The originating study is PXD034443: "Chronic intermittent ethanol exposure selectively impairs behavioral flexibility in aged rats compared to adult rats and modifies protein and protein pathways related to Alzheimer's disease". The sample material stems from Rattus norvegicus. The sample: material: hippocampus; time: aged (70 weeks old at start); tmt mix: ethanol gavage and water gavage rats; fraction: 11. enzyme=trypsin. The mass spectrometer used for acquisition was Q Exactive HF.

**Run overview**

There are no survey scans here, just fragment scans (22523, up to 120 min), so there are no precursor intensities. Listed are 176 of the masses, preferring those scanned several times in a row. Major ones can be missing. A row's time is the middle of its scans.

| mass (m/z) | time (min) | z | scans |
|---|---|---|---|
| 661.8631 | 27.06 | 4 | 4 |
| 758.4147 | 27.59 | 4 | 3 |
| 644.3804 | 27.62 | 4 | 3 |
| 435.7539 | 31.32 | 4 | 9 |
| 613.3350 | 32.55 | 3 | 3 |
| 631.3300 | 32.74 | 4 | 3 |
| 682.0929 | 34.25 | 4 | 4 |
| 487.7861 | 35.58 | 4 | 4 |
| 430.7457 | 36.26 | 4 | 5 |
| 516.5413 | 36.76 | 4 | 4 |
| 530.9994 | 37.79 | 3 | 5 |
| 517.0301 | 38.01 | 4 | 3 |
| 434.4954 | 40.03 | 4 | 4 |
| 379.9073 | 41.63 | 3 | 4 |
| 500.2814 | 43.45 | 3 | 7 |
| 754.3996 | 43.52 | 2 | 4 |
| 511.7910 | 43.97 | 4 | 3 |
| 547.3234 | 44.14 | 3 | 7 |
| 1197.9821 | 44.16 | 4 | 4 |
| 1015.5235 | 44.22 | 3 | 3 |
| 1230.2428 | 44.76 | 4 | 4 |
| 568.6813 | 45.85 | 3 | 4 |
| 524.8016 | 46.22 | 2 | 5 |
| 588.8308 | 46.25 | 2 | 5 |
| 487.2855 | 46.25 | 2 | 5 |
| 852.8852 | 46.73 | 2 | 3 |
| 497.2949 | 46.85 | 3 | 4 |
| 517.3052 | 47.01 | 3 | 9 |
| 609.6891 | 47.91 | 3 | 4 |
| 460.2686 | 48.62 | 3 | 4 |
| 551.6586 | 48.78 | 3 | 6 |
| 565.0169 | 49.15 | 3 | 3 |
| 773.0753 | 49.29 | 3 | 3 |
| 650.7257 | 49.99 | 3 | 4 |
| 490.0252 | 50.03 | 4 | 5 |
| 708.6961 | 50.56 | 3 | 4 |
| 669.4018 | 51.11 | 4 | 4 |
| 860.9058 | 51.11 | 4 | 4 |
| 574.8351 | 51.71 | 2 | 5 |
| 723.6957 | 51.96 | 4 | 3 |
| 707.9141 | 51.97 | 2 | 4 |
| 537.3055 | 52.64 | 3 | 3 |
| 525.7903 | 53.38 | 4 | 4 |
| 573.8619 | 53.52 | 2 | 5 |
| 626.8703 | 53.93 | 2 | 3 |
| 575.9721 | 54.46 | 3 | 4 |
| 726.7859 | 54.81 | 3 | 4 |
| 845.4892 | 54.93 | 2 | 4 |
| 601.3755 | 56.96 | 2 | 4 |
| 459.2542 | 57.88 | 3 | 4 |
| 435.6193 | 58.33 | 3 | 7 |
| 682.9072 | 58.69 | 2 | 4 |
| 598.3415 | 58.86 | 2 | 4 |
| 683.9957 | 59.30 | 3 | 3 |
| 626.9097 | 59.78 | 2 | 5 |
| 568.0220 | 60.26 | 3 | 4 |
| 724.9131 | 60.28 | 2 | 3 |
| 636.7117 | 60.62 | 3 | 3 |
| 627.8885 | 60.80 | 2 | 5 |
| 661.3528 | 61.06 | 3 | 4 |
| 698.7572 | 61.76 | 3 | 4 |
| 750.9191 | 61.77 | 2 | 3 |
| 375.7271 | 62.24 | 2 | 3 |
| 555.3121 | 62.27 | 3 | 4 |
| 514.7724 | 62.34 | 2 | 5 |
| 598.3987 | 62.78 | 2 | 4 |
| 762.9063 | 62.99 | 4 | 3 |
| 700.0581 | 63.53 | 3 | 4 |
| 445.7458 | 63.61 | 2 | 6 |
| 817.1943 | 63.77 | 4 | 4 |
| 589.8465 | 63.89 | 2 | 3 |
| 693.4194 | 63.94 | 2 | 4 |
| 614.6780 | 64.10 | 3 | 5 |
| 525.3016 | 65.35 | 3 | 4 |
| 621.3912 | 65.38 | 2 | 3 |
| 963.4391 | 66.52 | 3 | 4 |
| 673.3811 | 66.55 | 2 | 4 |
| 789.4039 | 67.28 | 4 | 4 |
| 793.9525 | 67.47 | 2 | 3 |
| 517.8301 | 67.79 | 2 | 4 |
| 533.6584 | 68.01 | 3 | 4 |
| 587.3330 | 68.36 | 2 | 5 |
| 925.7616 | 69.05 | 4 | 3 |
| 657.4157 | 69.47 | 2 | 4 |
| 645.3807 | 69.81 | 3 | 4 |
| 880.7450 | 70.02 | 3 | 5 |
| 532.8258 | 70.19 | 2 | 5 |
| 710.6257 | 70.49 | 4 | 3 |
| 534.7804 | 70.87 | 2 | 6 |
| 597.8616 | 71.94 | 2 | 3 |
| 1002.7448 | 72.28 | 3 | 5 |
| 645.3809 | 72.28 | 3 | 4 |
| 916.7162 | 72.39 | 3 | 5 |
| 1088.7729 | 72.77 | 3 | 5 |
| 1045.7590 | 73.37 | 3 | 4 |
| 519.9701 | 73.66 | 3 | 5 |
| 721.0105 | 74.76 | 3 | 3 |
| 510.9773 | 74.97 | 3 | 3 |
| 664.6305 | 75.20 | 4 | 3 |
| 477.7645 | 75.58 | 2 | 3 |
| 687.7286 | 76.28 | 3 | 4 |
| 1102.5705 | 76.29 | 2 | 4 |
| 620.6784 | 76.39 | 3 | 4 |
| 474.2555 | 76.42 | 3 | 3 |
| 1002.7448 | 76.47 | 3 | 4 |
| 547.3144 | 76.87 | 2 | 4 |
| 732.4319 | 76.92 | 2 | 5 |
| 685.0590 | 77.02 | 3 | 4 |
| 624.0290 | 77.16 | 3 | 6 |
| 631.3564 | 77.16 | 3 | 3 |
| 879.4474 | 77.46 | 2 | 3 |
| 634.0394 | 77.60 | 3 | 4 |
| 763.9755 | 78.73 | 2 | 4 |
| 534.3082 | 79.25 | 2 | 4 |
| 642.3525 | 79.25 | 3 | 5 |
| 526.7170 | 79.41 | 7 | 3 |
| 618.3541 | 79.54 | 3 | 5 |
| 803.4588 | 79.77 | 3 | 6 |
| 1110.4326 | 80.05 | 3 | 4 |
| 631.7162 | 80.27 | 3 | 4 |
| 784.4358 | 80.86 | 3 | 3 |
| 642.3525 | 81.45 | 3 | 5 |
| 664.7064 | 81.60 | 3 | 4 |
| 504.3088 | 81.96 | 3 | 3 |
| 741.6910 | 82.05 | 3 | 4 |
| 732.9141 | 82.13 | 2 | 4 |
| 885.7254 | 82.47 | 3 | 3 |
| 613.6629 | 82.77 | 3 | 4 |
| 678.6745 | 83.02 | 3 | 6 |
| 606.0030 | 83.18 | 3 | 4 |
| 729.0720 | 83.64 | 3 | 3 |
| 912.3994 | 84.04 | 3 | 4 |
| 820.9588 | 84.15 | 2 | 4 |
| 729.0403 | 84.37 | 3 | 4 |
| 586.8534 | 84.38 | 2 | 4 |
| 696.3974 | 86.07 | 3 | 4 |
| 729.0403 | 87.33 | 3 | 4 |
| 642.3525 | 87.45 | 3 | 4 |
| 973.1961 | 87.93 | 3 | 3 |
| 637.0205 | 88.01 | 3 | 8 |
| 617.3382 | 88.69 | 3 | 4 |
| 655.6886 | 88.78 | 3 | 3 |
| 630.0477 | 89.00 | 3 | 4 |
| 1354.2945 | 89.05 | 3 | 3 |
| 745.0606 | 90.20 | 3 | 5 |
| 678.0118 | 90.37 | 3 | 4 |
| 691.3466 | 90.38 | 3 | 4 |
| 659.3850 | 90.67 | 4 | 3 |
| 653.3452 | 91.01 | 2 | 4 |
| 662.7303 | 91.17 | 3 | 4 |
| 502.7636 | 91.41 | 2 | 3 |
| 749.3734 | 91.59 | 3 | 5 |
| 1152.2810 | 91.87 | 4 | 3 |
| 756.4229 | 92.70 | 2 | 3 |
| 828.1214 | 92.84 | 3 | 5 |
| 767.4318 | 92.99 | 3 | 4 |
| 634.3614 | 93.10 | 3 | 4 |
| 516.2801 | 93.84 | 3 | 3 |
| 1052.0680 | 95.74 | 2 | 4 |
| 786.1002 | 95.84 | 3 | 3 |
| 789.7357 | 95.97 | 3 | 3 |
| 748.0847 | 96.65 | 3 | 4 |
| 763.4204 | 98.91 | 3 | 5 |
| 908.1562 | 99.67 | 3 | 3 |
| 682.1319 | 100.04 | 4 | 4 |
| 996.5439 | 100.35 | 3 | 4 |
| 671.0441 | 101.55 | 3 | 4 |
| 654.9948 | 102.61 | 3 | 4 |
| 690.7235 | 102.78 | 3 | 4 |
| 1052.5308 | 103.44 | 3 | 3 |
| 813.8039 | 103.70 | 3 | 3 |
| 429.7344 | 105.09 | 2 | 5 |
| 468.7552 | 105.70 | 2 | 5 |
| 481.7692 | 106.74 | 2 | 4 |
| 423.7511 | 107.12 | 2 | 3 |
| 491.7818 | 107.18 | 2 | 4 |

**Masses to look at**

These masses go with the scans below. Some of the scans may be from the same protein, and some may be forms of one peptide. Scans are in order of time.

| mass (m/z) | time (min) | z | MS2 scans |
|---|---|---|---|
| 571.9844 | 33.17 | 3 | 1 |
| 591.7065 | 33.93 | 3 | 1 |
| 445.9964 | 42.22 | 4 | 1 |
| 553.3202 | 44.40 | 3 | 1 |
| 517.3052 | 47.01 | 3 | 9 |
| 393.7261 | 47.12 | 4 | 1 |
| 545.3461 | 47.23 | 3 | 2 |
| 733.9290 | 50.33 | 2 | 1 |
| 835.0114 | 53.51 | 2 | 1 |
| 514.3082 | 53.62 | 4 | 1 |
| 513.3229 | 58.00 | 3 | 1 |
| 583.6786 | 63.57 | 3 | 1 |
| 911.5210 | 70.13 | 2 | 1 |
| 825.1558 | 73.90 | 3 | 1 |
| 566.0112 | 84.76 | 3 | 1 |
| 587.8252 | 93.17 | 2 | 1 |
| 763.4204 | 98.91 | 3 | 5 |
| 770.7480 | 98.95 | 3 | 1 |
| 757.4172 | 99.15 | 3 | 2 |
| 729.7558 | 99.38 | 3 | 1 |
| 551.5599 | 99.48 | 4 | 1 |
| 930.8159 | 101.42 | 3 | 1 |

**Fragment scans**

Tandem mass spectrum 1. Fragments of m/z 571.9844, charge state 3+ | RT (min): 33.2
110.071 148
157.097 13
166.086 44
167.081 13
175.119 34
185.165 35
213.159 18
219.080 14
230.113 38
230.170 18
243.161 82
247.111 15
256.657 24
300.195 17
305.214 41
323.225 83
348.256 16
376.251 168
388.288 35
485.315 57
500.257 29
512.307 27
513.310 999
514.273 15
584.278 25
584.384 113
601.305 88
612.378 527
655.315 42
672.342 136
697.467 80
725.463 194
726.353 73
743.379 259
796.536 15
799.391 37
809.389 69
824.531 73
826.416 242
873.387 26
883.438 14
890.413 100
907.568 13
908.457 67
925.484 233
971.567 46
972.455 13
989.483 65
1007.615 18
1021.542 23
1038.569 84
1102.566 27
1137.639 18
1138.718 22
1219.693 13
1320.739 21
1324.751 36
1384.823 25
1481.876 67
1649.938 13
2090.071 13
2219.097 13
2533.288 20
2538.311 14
What it could be: {"(tmtpro)-AHVIVM(ox)AATNRPN": 0.99}
Identified fragments: 513.31: b2; 612.38: b3; 743.38: y7; 826.42: y8-CH4SO; 925.48: y9-CH4SO; 725.46: b4; 376.25: b1; 110.07: imm(H); 672.34: y6; 584.38: a3; 890.41: y8; 601.31: y5; 1038.57: y10-CH4SO; 697.47: a4; 726.35: y7-NH3; 824.53: b5; 989.48: y9; 485.32: a2; 971.57: b6; 655.32: y6-NH3; 305.21: tag ion; 230.11: y2; 185.17: internal VI-CO; 500.26: y4; 1102.57: y10; 873.39: y8-NH3; 584.28: y5-NH3; 1137.64: y11-CH4SO; 213.16: internal VI; 348.26: a1; 247.11: internal VM(ox); 796.54: a5; 219.08: internal M(ox)A; 972.46: y9-NH3; 907.57: b6-CH4SO

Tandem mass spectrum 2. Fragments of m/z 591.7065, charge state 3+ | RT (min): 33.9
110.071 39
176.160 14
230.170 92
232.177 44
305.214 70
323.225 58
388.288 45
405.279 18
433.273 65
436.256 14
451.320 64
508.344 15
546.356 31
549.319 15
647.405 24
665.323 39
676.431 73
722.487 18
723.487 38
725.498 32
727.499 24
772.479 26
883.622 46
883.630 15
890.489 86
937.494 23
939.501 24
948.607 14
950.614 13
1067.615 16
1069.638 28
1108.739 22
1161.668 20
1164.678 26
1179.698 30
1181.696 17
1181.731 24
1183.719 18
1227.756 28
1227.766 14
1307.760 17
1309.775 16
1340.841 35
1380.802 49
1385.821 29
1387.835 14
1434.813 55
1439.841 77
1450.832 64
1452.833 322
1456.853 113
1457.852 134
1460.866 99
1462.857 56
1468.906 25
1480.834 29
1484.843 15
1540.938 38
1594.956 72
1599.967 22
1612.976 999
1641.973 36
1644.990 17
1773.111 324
What it could be: {"(tmtpro)-QLTQDK(tmtpro)K(tmtpro)": 0.40, "(tmtpro)-QLQSEK(tmtpro)K(tmtpro)": 0.20, "something else": 0.40}
More than one peptide fits the precursor and some of the fragments.
Identified fragments, taking the likeliest candidate: 1773.11: precursor; 890.49: b5; 305.21: tag ion; 433.27: b1; 451.32: y1; 883.62: y2; 1340.84: y6; 546.36: b2; 1227.76: y5; 647.41: b3; 405.28: a1

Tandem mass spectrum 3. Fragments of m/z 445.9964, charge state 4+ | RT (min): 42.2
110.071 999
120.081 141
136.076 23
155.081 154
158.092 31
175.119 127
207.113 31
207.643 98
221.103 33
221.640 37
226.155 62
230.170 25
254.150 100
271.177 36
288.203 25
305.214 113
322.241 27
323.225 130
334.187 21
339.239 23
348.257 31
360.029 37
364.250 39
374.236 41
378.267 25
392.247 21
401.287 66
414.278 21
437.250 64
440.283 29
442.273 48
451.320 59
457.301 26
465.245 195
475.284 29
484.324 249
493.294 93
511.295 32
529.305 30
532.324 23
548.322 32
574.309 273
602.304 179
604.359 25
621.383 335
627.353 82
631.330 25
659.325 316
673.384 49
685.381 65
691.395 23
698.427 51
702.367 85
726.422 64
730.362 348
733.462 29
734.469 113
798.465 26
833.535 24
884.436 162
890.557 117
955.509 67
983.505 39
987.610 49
What it could be: {"(tmtpro)-C(cam)HGAPGVIHM(ox)LLR": 0.95}
Identified fragments: 110.07: imm(H); 730.36: b4; 621.38: y5-CH4SO; 659.33: b3; 574.31: a2; 484.32: y4-CH4SO; 465.25: b1; 602.30: b2; 884.44: b6; 155.08: internal PG; 175.12: y1; 890.56: y8-CH4SO; 305.21: tag ion; 734.47: y6-CH4SO; 254.15: internal PGV; 702.37: a4; 955.51: a7; 401.29: y3; 685.38: y5; 437.25: a1; 987.61: y9-CH4SO; 983.51: b7; 271.18: y2-NH3; 548.32: y4; 158.09: y1-NH3; 798.47: y6; 631.33: a3; 288.20: y2; 833.54: y7-CH4SO

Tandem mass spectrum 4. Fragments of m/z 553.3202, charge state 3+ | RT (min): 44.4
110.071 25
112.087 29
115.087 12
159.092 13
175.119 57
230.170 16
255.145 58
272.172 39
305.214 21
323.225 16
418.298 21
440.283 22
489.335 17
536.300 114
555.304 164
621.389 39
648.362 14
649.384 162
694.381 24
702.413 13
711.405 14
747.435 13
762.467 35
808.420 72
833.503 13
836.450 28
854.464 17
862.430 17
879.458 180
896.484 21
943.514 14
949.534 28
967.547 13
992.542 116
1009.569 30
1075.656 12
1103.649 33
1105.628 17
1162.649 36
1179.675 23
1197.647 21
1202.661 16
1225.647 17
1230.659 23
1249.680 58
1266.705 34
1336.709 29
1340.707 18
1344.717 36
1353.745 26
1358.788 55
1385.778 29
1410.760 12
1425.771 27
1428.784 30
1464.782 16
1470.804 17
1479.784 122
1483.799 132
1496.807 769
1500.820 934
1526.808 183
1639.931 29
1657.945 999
What it could be: {"(tmtpro)-SSGIIANRPWPR": 0.99}
Identified fragments: 1657.95: precursor; 879.46: y7-NH3; 555.30: y4; 649.38: b4; 992.54: y8-NH3; 536.30: b3; 808.42: y6-NH3; 255.15: y2-NH3; 1249.68: y11-NH3; 175.12: y1; 272.17: y2; 621.39: a4; 1162.65: y10-NH3; 762.47: b5; 1266.71: y11; 1103.65: b8; 1009.57: y8; 112.09: imm(R-NH3); 694.38: y5-NH3; 1179.68: y10; 896.48: y7; 305.21: tag ion; 1105.63: y9-NH3; 711.41: y5; 159.09: imm(W); 833.50: b6; 1075.66: a8

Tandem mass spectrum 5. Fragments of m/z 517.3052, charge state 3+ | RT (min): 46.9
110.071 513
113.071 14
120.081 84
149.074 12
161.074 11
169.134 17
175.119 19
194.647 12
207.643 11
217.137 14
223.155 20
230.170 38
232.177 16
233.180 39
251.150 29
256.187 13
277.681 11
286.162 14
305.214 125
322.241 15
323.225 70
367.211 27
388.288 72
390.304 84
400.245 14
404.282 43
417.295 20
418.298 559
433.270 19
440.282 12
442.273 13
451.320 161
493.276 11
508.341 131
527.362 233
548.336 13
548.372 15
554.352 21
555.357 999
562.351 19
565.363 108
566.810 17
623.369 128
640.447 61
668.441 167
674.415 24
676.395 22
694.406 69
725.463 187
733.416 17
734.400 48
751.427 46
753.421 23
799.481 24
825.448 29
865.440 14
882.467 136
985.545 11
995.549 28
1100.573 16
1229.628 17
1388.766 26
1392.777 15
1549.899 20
What it could be: {"(tmtpro)-LHIGMENK(tmtpro)": 0.99}
Identified fragments: 555.36: b2; 418.30: b1; 110.07: imm(H); 527.36: a2; 725.46: b4; 668.44: b3; 451.32: y1; 882.47: y5; 305.21: tag ion; 565.36: y2; 390.30: a1; 694.41: y3; 640.45: a3; 251.15: internal HI; 825.45: y4; 995.55: y6; 676.40: y3-H2O; 223.16: internal HI-CO; 1549.90: precursor; 566.81: y7^2+; 865.44: y5-NH3; 548.34: y2-NH3; 985.55: b6; 493.28: b6^2+

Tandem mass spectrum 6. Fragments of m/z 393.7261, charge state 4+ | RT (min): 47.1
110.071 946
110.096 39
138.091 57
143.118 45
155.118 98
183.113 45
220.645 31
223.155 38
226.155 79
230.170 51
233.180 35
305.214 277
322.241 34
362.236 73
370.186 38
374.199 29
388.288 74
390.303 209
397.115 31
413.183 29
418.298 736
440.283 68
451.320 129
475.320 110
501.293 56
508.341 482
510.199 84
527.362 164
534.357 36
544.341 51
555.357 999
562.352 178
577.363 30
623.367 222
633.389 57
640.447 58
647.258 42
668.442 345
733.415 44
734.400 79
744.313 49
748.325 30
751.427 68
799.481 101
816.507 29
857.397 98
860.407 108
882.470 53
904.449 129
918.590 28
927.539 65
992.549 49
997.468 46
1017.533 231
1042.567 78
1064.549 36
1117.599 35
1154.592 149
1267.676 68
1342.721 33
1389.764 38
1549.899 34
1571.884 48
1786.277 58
Against scan 5, this peptide measures about 21.98 Da heavier. The peaks in common include scan 5's b1, b2, b3 and y1. Shifted by that mass: that scan's y5 to 904.45, y6 to 1017.53.
What it could be: {"(tmtpro)-LHIGMENK(tmtpro) with a sodium ion in place of a proton (+21.982 Da) (unlocalised)": 0.90}
Identified fragments: 555.36: b2; 110.07: imm(H); 418.30: b1; 668.44: b3; 305.21: tag ion; 1017.53: y6; 390.30: a1; 527.36: a2; 1154.59: y7; 451.32: y1; 904.45: y5; 640.45: a3; 1571.88: precursor; 397.12: internal ME(na)N

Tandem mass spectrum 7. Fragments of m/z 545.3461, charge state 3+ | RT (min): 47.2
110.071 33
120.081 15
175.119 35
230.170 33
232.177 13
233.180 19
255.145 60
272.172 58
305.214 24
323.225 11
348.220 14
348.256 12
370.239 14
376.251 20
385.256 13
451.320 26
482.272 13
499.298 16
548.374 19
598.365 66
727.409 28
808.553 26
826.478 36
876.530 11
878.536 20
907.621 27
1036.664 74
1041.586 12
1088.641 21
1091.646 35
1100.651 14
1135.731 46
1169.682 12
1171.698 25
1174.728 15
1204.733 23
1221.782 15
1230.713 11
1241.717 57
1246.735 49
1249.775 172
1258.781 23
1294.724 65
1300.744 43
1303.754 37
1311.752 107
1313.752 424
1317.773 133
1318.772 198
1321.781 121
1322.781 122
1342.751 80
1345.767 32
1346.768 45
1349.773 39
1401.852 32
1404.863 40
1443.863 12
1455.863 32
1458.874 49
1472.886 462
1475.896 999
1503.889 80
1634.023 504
What it could be: {"(tmtpro)-AK(tmtpro)VEVNIPR": 0.90}
Identified fragments: 1634.02: precursor; 1249.78: b6; 1036.66: b4; 598.37: y5; 255.15: y2-NH3; 272.17: y2; 1135.73: b5; 826.48: y7; 175.12: y1; 727.41: y6; 907.62: b3; 808.55: b2; 305.21: tag ion; 1258.78: y8; 376.25: b1; 499.30: y4; 1221.78: a6; 482.27: y4-NH3; 385.26: y3; 348.26: a1

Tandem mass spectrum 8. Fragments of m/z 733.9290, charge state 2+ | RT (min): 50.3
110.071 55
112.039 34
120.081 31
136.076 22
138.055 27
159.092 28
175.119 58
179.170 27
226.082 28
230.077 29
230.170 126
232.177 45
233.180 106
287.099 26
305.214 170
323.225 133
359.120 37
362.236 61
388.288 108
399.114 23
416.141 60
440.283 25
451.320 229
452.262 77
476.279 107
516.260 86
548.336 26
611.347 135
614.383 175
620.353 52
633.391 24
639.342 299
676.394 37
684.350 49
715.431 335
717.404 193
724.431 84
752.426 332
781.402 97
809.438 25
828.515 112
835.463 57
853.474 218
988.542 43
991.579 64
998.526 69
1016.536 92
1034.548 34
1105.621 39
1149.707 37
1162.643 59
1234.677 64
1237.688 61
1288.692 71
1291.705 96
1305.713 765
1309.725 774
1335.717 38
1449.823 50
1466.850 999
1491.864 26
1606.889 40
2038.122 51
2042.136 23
What it could be: {"(tmtpro)-GNYITYK(tmtpro)": 0.99}
Identified fragments: 1466.85: precursor; 715.43: y3; 752.43: b4; 639.34: b3; 451.32: y1; 853.47: b5; 614.38: y2; 305.21: tag ion; 611.35: a3; 828.52: y4; 476.28: b2; 1016.54: b6; 724.43: a4; 998.53: b6-H2O; 991.58: y5; 362.24: b1; 835.46: b5-H2O; 988.54: a6; 1105.62: y6; 136.08: imm(Y)

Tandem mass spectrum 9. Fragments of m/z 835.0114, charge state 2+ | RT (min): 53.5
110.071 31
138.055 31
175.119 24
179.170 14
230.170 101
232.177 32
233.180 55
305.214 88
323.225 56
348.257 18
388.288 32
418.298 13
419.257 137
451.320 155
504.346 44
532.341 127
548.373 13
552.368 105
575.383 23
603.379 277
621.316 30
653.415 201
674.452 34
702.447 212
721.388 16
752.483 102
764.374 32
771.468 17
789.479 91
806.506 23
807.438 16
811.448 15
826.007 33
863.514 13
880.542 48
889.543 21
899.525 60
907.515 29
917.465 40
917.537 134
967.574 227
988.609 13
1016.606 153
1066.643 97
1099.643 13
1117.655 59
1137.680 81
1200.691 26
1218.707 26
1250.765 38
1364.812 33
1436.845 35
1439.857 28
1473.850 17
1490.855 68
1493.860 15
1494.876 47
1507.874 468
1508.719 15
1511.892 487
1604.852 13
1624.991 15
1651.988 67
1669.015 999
What it could be: {"(tmtpro)-NLAVSQVTTK(tmtpro)": 0.99}
Identified fragments: 1669.02: precursor; 603.38: b3; 967.57: y6; 702.45: b4; 653.42: y3; 451.32: y1; 1016.61: b7; 419.26: b1; 917.54: b6; 532.34: b2; 552.37: y2; 752.48: y4; 1066.64: y7; 789.48: b5; 305.21: tag ion; 1137.68: y8; 899.53: b6-H2O; 1117.66: b8; 880.54: y5; 504.35: a2; 1250.77: y9; 674.45: a4; 826.01: precursor-H2O^2+; 1218.71: b9; 1200.69: b9-H2O; 575.38: a3; 889.54: a6; 771.47: b5-H2O; 988.61: a7; 863.51: y5-NH3; 1099.64: b8-H2O

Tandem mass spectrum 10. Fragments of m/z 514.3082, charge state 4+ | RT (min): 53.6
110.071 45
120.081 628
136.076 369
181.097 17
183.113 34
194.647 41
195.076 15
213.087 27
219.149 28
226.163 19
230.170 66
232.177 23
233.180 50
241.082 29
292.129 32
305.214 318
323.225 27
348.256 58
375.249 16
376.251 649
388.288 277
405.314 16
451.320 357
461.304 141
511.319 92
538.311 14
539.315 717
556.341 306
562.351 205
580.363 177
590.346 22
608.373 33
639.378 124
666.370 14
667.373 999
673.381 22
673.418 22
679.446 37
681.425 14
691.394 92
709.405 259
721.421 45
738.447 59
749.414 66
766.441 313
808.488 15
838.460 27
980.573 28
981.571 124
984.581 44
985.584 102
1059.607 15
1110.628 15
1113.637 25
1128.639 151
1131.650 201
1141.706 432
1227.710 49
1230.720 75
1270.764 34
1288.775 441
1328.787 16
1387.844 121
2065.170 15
What it could be: {"(tmtpro)-AYQVFK(tmtpro)EEK(tmtpro)": 0.99}
Identified fragments: 667.37: b3; 539.32: b2; 376.25: b1; 120.08: imm(F); 1288.78: y5; 1141.71: y4; 136.08: imm(Y); 451.32: y1; 305.21: tag ion; 766.44: b4; 709.41: y3; 562.35: y2-H2O; 580.36: y2; 639.38: a3; 1387.84: y6; 511.32: a2; 691.39: y3-H2O; 749.41: b4-NH3; 738.45: a4; 348.26: a1; 679.45: internal VFK(tmtpro); 1270.76: y5-H2O; 292.13: internal YQ; 838.46: internal FK(tmtpro)EE; 226.16: y1^2+; 1328.79: b6-NH3; 808.49: internal VFK(tmtpro)E

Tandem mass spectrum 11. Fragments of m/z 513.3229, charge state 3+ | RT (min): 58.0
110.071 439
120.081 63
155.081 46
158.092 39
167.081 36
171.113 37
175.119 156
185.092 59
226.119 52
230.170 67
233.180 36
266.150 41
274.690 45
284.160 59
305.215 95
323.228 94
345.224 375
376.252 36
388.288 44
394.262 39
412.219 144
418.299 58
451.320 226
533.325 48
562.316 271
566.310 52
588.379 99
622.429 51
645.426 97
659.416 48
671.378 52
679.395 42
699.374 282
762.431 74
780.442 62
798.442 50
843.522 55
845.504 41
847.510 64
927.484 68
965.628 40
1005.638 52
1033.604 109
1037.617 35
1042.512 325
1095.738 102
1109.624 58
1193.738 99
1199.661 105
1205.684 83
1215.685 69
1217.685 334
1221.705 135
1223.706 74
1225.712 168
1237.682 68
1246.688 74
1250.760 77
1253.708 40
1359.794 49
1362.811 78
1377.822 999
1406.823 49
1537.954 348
What it could be: {"(tmtpro)-LDK(tmtpro)LDGLR": 0.90}
Identified fragments: 345.22: y3; 1537.95: precursor; 175.12: y1; 1193.74: b5; 305.22: tag ion; 1250.76: b6; 418.30: b1; 1005.64: y6; 533.33: b2; 965.63: b3; 158.09: y1-NH3

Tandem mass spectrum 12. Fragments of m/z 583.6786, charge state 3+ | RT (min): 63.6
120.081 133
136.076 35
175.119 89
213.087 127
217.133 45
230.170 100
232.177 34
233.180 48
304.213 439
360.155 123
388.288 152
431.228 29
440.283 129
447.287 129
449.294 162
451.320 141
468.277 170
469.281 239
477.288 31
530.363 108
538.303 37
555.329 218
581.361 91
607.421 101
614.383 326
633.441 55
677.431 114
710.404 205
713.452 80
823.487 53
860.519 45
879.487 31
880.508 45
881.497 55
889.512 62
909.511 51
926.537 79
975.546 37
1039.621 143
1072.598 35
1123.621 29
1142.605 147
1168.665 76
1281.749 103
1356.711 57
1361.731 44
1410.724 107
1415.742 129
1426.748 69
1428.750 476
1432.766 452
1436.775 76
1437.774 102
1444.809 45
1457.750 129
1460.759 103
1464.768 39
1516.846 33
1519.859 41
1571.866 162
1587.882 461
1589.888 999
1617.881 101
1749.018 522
What it could be: {"(tmtpro)-YIEIGFDK(tmtpro)R": 0.99}
Identified fragments: 1749.02: precursor; 304.21: y2^2+; 710.40: b3; 468.28: b1; 1142.61: b7; 1039.62: y6; 120.08: imm(F); 440.28: a1; 1281.75: y8; 607.42: y2; 581.36: b2; 175.12: y1; 926.54: y5; 1168.67: y7; 823.49: b4; 909.51: y5-NH3; 880.51: b5; 136.08: imm(Y)

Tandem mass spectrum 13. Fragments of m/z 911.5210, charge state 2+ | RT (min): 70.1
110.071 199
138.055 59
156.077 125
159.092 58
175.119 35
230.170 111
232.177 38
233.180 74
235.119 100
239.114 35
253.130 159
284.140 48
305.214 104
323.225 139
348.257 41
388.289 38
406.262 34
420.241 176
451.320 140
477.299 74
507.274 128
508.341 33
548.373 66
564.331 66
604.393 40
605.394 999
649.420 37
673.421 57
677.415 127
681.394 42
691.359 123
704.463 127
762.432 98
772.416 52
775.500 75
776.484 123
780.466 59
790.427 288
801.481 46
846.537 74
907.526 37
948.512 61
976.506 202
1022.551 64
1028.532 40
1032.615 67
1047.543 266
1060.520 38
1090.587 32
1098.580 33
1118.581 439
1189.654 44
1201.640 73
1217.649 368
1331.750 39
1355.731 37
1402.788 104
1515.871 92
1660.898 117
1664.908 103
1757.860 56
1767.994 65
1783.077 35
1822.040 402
What it could be: {"(tmtpro)-DSPSVWAAVPGK(tmtpro)": 0.99}
Identified fragments: 605.39: y3; 1118.58: b8; 1822.04: precursor; 1217.65: b9; 790.43: b5; 1047.54: b7; 976.51: b6; 420.24: b1; 451.32: y1; 507.27: b2; 704.46: y4; 691.36: b4; 305.21: tag ion; 762.43: a5; 775.50: y5; 846.54: y6; 1032.62: y7; 948.51: a6; 159.09: imm(W); 772.42: b5-H2O; 1189.65: a9; 508.34: y2; 1090.59: a8

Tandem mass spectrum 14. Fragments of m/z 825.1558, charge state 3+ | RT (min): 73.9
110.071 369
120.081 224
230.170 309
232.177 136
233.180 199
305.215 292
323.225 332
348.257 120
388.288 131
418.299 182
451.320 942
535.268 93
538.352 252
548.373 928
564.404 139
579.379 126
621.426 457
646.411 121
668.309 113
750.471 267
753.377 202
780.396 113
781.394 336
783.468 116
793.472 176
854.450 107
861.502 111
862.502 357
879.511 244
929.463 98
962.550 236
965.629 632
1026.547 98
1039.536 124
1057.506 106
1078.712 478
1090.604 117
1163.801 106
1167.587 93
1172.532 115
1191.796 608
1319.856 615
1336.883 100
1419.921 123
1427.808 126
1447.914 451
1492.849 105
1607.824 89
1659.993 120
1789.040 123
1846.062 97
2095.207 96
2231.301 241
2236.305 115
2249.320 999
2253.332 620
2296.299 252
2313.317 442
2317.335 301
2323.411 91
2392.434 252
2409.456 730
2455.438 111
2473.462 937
What it could be: {"(tmtpro)-IK(tmtpro)DLLQQM(ox)EEGLK(tmtpro)": 0.99}
Identified fragments: 451.32: y1; 2473.46: precursor; 965.63: b3; 1319.86: b6; 1191.80: b5; 1078.71: b4; 621.43: y3; 1447.91: b7; 862.50: b9^2+; 305.22: tag ion; 750.47: y4; 879.51: y5; 962.55: y6-CH4SO; 418.30: b1; 564.40: y2; 1419.92: a7; 1789.04: b10-CH4SO; 1659.99: b9-CH4SO; 1090.60: y7-CH4SO; 861.50: y5-H2O; 1163.80: a5; 1026.55: y6; 1846.06: b11-CH4SO

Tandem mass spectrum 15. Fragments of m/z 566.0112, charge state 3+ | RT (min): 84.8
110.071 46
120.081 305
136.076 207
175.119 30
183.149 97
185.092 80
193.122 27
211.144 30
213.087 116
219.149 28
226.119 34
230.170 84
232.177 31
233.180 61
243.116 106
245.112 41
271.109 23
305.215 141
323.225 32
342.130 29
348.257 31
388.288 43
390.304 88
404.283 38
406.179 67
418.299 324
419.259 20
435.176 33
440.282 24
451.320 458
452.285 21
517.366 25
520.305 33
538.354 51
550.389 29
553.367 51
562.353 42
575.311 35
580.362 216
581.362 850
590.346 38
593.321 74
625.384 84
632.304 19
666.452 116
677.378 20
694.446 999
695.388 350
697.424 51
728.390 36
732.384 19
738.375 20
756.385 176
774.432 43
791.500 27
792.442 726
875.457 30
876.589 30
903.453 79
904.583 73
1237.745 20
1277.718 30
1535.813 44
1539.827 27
What it could be: {"(tmtpro)-IYIPLPDEK(tmtpro)": 0.99}
Identified fragments: 694.45: b3; 581.36: b2; 792.44: y4; 451.32: y1; 695.39: y3; 418.30: b1; 580.36: y2; 136.08: imm(Y); 305.22: tag ion; 213.09: internal PD; 666.45: a3; 183.15: internal IP-CO; 390.30: a1; 185.09: internal PD-CO; 904.58: b5; 553.37: a2; 774.43: y4-H2O; 562.35: y2-H2O; 876.59: a5; 211.14: internal IP; 342.13: internal PDE; 791.50: b4; 677.38: y3-H2O

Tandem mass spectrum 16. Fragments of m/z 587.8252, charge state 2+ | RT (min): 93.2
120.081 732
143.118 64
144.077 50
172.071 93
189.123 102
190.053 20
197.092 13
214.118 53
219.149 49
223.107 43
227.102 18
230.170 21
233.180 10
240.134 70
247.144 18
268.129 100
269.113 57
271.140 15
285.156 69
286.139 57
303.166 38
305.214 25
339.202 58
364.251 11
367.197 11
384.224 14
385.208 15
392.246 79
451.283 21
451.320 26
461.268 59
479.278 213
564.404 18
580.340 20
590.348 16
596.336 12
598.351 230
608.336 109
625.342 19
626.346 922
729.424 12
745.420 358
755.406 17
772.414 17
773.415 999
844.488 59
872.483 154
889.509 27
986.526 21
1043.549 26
What it could be: {"(tmtpro)-SSFFVNGL": 0.99}
Identified fragments: 773.42: b4; 626.35: b3; 120.08: imm(F); 745.42: a4; 598.35: a3; 479.28: b2; 872.48: b5; 608.34: b3-H2O; 189.12: y2; 172.07: internal NG; 392.25: b1; 285.16: y3-H2O; 844.49: a5; 461.27: b2-H2O; 286.14: y3-NH3; 214.12: internal VN; 144.08: internal NG-CO; 219.15: internal FV-CO; 303.17: y3; 1043.55: b7; 305.21: tag ion; 986.53: b6; 451.28: a2; 247.14: internal FV; 755.41: b4-H2O; 385.21: y4-NH3; 271.14: internal VNG; 384.22: y4-H2O; 364.25: a1

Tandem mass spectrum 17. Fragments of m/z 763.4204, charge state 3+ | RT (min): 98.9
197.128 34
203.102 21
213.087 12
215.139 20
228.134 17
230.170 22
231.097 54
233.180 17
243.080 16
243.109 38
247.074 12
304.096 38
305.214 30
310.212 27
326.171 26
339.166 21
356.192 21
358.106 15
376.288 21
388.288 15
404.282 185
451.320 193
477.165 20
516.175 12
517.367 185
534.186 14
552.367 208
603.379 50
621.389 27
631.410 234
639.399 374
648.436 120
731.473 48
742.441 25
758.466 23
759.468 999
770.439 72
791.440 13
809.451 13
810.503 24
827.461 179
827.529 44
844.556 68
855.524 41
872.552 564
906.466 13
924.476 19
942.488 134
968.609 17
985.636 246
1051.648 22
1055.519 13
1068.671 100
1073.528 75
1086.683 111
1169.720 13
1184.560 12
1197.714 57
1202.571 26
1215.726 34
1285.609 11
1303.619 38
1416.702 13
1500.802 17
What it could be: {"(tmtpro)-VINQILTEMDGMSTK(tmtpro)": 0.99}
Identified fragments: 759.47: b4; 872.55: b5; 639.40: y3; 985.64: b6; 631.41: b3; 552.37: y2; 451.32: y1; 517.37: b2; 404.28: b1; 827.46: y5; 942.49: y6; 1086.68: b7; 1068.67: b7-H2O; 1073.53: y7; 770.44: y4; 844.56: a5; 1197.71: b8-H2O; 231.10: internal TE; 731.47: a4; 855.52: b5-NH3; 1303.62: y9; 243.11: internal NQ; 304.10: internal MDG; 197.13: internal LT-H2O; 1215.73: b8; 305.21: tag ion; 621.39: y3-H2O; 1202.57: y8; 742.44: b4-NH3; 356.19: internal INQ; 376.29: a1; 203.10: internal TE-CO; 215.14: internal LT; 477.17: internal TEMD; 924.48: y6-H2O; 228.13: internal IN; 1500.80: b11-H2O; 968.61: b6-NH3; 809.45: y5-H2O; 1055.52: y7-H2O; 1416.70: y10; 247.07: internal MD; 1184.56: y8-H2O; 213.09: internal TE-H2O; 1285.61: y9-H2O

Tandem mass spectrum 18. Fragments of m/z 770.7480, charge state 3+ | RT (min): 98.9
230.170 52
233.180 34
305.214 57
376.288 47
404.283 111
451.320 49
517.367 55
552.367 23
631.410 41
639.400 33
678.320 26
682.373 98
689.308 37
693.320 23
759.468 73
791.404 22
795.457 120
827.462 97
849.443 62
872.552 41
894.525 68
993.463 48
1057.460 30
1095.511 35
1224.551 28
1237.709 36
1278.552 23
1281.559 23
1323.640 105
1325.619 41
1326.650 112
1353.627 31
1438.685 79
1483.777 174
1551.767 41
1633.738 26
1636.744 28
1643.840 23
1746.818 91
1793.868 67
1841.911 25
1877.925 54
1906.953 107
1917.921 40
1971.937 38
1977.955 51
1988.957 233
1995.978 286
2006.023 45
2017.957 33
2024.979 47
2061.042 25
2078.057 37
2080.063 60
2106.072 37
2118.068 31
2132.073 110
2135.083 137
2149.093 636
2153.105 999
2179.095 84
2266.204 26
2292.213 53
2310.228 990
Against scan 17, this peptide measures about 21.98 Da heavier. The peaks in common include scan 17's b2, b3, b4, b5, y1, y2, y3 and y5. Moved by the same mass: scan 17's y7 to 1095.51, y8 to 1224.55, y10 to 1438.69.
What it could be: {"(tmtpro)-VINQILTEMDGMSTK(tmtpro) with a sodium ion in place of a proton (+21.982 Da) (unlocalised)": 0.90}
Identified fragments: 2310.23: precursor; 1483.78: b10; 404.28: b1; 1906.95: y14; 827.46: y5; 1438.69: y10; 759.47: b4; 1793.87: y13; 305.21: tag ion; 517.37: b2; 451.32: y1; 376.29: a1; 872.55: b5; 631.41: b3; 1551.77: y11; 1095.51: y7; 639.40: y3; 1224.55: y8; 1841.91: b14-H2O; 552.37: y2

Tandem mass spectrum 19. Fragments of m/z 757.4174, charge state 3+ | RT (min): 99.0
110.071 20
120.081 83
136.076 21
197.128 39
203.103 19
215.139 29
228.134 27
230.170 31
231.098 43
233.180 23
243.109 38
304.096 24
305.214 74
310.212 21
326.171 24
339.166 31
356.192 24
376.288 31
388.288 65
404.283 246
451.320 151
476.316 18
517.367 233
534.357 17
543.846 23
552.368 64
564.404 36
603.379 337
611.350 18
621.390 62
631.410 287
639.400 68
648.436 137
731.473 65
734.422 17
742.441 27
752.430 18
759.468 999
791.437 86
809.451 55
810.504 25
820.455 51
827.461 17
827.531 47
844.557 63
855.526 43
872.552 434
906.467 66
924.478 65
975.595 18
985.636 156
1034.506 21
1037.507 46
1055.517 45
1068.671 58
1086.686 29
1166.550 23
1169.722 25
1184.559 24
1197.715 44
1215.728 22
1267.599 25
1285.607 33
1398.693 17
Compared with scan 17, this peptide measures about 18.01 Da lighter. Recurring here: scan 17's b3, b4, b5, b6, b7, b8, y1 and y2. Moved by the same mass: that scan's y3 to 621.39, y4 to 752.43, y5 to 809.45, y6 to 924.48, y7 to 1055.52.
What it could be: {"(tmtpro)-VINQILTEMDGMS(-h2o)TK(tmtpro)": 0.75, "(tmtpro)-VINQILTEMDGMST(-h2o)K(tmtpro)": 0.05, "(tmtpro)-VINQILTEMD(-h2o)GMSTK(tmtpro)": 0.05}
Localization is not certain.
Identified fragments, taking the likeliest candidate: 759.47: b4; 872.55: b5; 603.38: y3-H2O; 631.41: b3; 404.28: b1; 517.37: b2; 985.64: b6; 451.32: y1; 791.44: y5-H2O; 305.21: tag ion; 906.47: y6-H2O; 924.48: y6; 731.47: a4; 552.37: y2; 844.56: a5; 621.39: y3; 1068.67: b7-H2O; 809.45: y5; 1037.51: y7-H2O; 1055.52: y7; 1197.72: b8-H2O; 855.53: b5-NH3; 231.10: internal TE; 197.13: internal LT-H2O; 243.11: internal NQ; 1285.61: y9; 376.29: a1; 215.14: internal LT; 1086.69: b7; 228.13: internal IN; 742.44: b4-NH3; 1267.60: y9-H2O; 304.10: internal MDG; 356.19: internal INQ; 1184.56: y8; 1166.55: y8-H2O; 1215.73: b8; 203.10: internal TE-CO; 752.43: y4; 734.42: y4-H2O; 1398.69: y10; 534.36: y2-H2O

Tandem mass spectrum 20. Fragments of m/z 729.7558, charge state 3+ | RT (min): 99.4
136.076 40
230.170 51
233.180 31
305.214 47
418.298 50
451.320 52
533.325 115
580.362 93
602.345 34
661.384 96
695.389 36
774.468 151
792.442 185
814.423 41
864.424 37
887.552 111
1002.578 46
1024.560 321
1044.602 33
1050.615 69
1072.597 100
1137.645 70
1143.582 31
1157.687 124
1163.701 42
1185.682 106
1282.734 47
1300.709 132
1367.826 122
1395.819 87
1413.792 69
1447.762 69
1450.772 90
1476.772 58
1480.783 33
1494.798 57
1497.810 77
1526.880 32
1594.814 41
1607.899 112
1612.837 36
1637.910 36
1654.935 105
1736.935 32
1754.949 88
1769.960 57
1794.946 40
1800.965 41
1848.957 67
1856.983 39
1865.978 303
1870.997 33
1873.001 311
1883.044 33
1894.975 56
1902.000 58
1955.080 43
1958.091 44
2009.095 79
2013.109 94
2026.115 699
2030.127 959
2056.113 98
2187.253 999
What it could be: unidentified

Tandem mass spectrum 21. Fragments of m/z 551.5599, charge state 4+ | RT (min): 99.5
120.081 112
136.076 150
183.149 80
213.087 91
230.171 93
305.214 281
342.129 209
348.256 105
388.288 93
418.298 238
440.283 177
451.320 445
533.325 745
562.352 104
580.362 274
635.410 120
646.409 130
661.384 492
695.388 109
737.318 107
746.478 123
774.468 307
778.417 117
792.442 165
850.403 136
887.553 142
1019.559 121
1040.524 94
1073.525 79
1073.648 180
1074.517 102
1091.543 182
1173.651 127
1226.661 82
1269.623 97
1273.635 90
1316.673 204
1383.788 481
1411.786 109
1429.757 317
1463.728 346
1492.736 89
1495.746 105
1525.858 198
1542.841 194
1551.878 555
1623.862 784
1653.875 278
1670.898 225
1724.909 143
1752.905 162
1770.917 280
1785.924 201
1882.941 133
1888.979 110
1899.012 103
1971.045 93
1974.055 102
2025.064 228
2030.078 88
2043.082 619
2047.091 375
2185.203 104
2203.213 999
What it could be: unassigned

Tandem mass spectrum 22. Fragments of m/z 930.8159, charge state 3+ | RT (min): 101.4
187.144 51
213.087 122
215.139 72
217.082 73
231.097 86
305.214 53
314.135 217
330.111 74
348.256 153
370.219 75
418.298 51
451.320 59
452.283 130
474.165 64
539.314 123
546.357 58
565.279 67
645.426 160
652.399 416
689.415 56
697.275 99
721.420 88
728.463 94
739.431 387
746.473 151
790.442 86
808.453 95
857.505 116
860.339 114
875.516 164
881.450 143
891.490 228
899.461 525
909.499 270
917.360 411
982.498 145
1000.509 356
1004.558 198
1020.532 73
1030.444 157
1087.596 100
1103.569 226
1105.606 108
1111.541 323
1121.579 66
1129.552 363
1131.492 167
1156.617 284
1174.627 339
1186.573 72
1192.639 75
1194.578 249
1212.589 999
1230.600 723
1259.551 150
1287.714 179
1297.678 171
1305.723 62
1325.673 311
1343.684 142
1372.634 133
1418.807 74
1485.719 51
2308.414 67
What it could be: {"(tmtpro)-IQVTEETSLILQTLGYTC(cam)TC(cam)R": 0.99}
Identified fragments: 917.36: y7; 1174.63: b8-H2O; 1004.56: b6; 1287.71: b9-H2O; 1131.49: y9; 875.52: b5; 645.43: b3; 1030.44: y8; 746.47: b4; 1259.55: y10; 1372.63: y11; 857.51: b5-H2O; 860.34: y6; 1105.61: b7; 1087.60: b7-H2O; 697.28: y5; 728.46: b4-H2O; 1192.64: b8; 1418.81: b10; 1305.72: b9; 546.36: b2; 305.21: tag ion; 1485.72: y12; 418.30: b1

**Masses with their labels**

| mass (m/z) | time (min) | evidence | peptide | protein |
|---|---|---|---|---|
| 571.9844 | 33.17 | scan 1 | (tmtpro)-AHVIVM(ox)AATNRPN | Vcp |
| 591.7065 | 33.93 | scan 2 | (tmtpro)-QLTQDK(tmtpro)K(tmtpro) (only a guess) | Lancl2, if the peptide is right |
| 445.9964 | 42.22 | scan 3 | (tmtpro)-C(cam)HGAPGVIHM(ox)LLR | Lancl2 |
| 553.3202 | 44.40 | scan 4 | (tmtpro)-SSGIIANRPWPR | Adcy2 |
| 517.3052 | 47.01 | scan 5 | (tmtpro)-LHIGMENK(tmtpro) | Myo5a |
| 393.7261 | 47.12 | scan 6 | (tmtpro)-LHIGMENK(tmtpro), carrying a sodium ion in place of a proton (+21.982 Da) at an undetermined site | Myo5a |
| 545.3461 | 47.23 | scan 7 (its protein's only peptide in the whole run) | (tmtpro)-AK(tmtpro)VEVNIPR | Pelo (rests on one peptide) |
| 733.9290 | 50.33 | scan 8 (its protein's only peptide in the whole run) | (tmtpro)-GNYITYK(tmtpro) | Cacna1c (rests on one peptide) |
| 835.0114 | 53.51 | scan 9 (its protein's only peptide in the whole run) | (tmtpro)-NLAVSQVTTK(tmtpro) | B4galnt1 (rests on one peptide) |
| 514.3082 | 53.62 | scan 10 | (tmtpro)-AYQVFK(tmtpro)EEK(tmtpro) | Lancl2 |
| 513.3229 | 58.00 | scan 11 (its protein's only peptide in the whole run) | (tmtpro)-LDK(tmtpro)LDGLR | Ylpm1 (rests on one peptide) |
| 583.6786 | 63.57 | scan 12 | (tmtpro)-YIEIGFDK(tmtpro)R | Myo5a |
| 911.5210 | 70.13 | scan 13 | (tmtpro)-DSPSVWAAVPGK(tmtpro) | Pfn1 |
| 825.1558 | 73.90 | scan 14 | (tmtpro)-IK(tmtpro)DLLQQM(ox)EEGLK(tmtpro) | Lancl2 |
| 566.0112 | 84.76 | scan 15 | (tmtpro)-IYIPLPDEK(tmtpro) | Vcp |
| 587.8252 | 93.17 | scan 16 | (tmtpro)-SSFFVNGL | Pfn1 |
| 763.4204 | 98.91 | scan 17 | (tmtpro)-VINQILTEMDGMSTK(tmtpro) | Vcp |
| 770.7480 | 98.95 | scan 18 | (tmtpro)-VINQILTEMDGMSTK(tmtpro) + a sodium ion in place of a proton (+21.982 Da) (site open) | Vcp |
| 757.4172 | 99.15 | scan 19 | (tmtpro)-VINQILTEMDGMS(-h2o)TK(tmtpro) (site uncertain) | Vcp |
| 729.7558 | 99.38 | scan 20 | unknown | - |
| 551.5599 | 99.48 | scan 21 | unknown | - |
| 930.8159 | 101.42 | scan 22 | (tmtpro)-IQVTEETSLILQTLGYTC(cam)TC(cam)R | Adcy2 |

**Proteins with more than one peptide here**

- Scans 1, 15, 17, 18 and 19: 3 peptides of Transitional endoplasmic reticulum ATPase (Vcp, P46462). These scans cover residues 339-351, 600-614 and 643-651 of its 806 residues.
- Scans 3, 10 and 14: 3 peptides of LanC like glutathione S-transferase 2 (Lancl2, A0ABK0LJ32). These scans cover residues 145-157 and 385-406 of its 514 residues. Scan 2 may belong here too.
- Scans 4 and 22: 2 peptides of Adenylate cyclase type 2 (Adcy2, P26769). These scans cover residues 667-678 and 1039-1059 of its 1090 residues.
- Scans 5, 6 and 12: 2 peptides of Unconventional myosin-Va (Myo5a, Q9QYF3). These scans cover residues 223-231 and 921-928 of its 1828 residues.
- Scans 13 and 16: 2 peptides of Profilin-1 (Pfn1, P62963). These scans cover residues 27-38 and 57-64 of its 140 residues.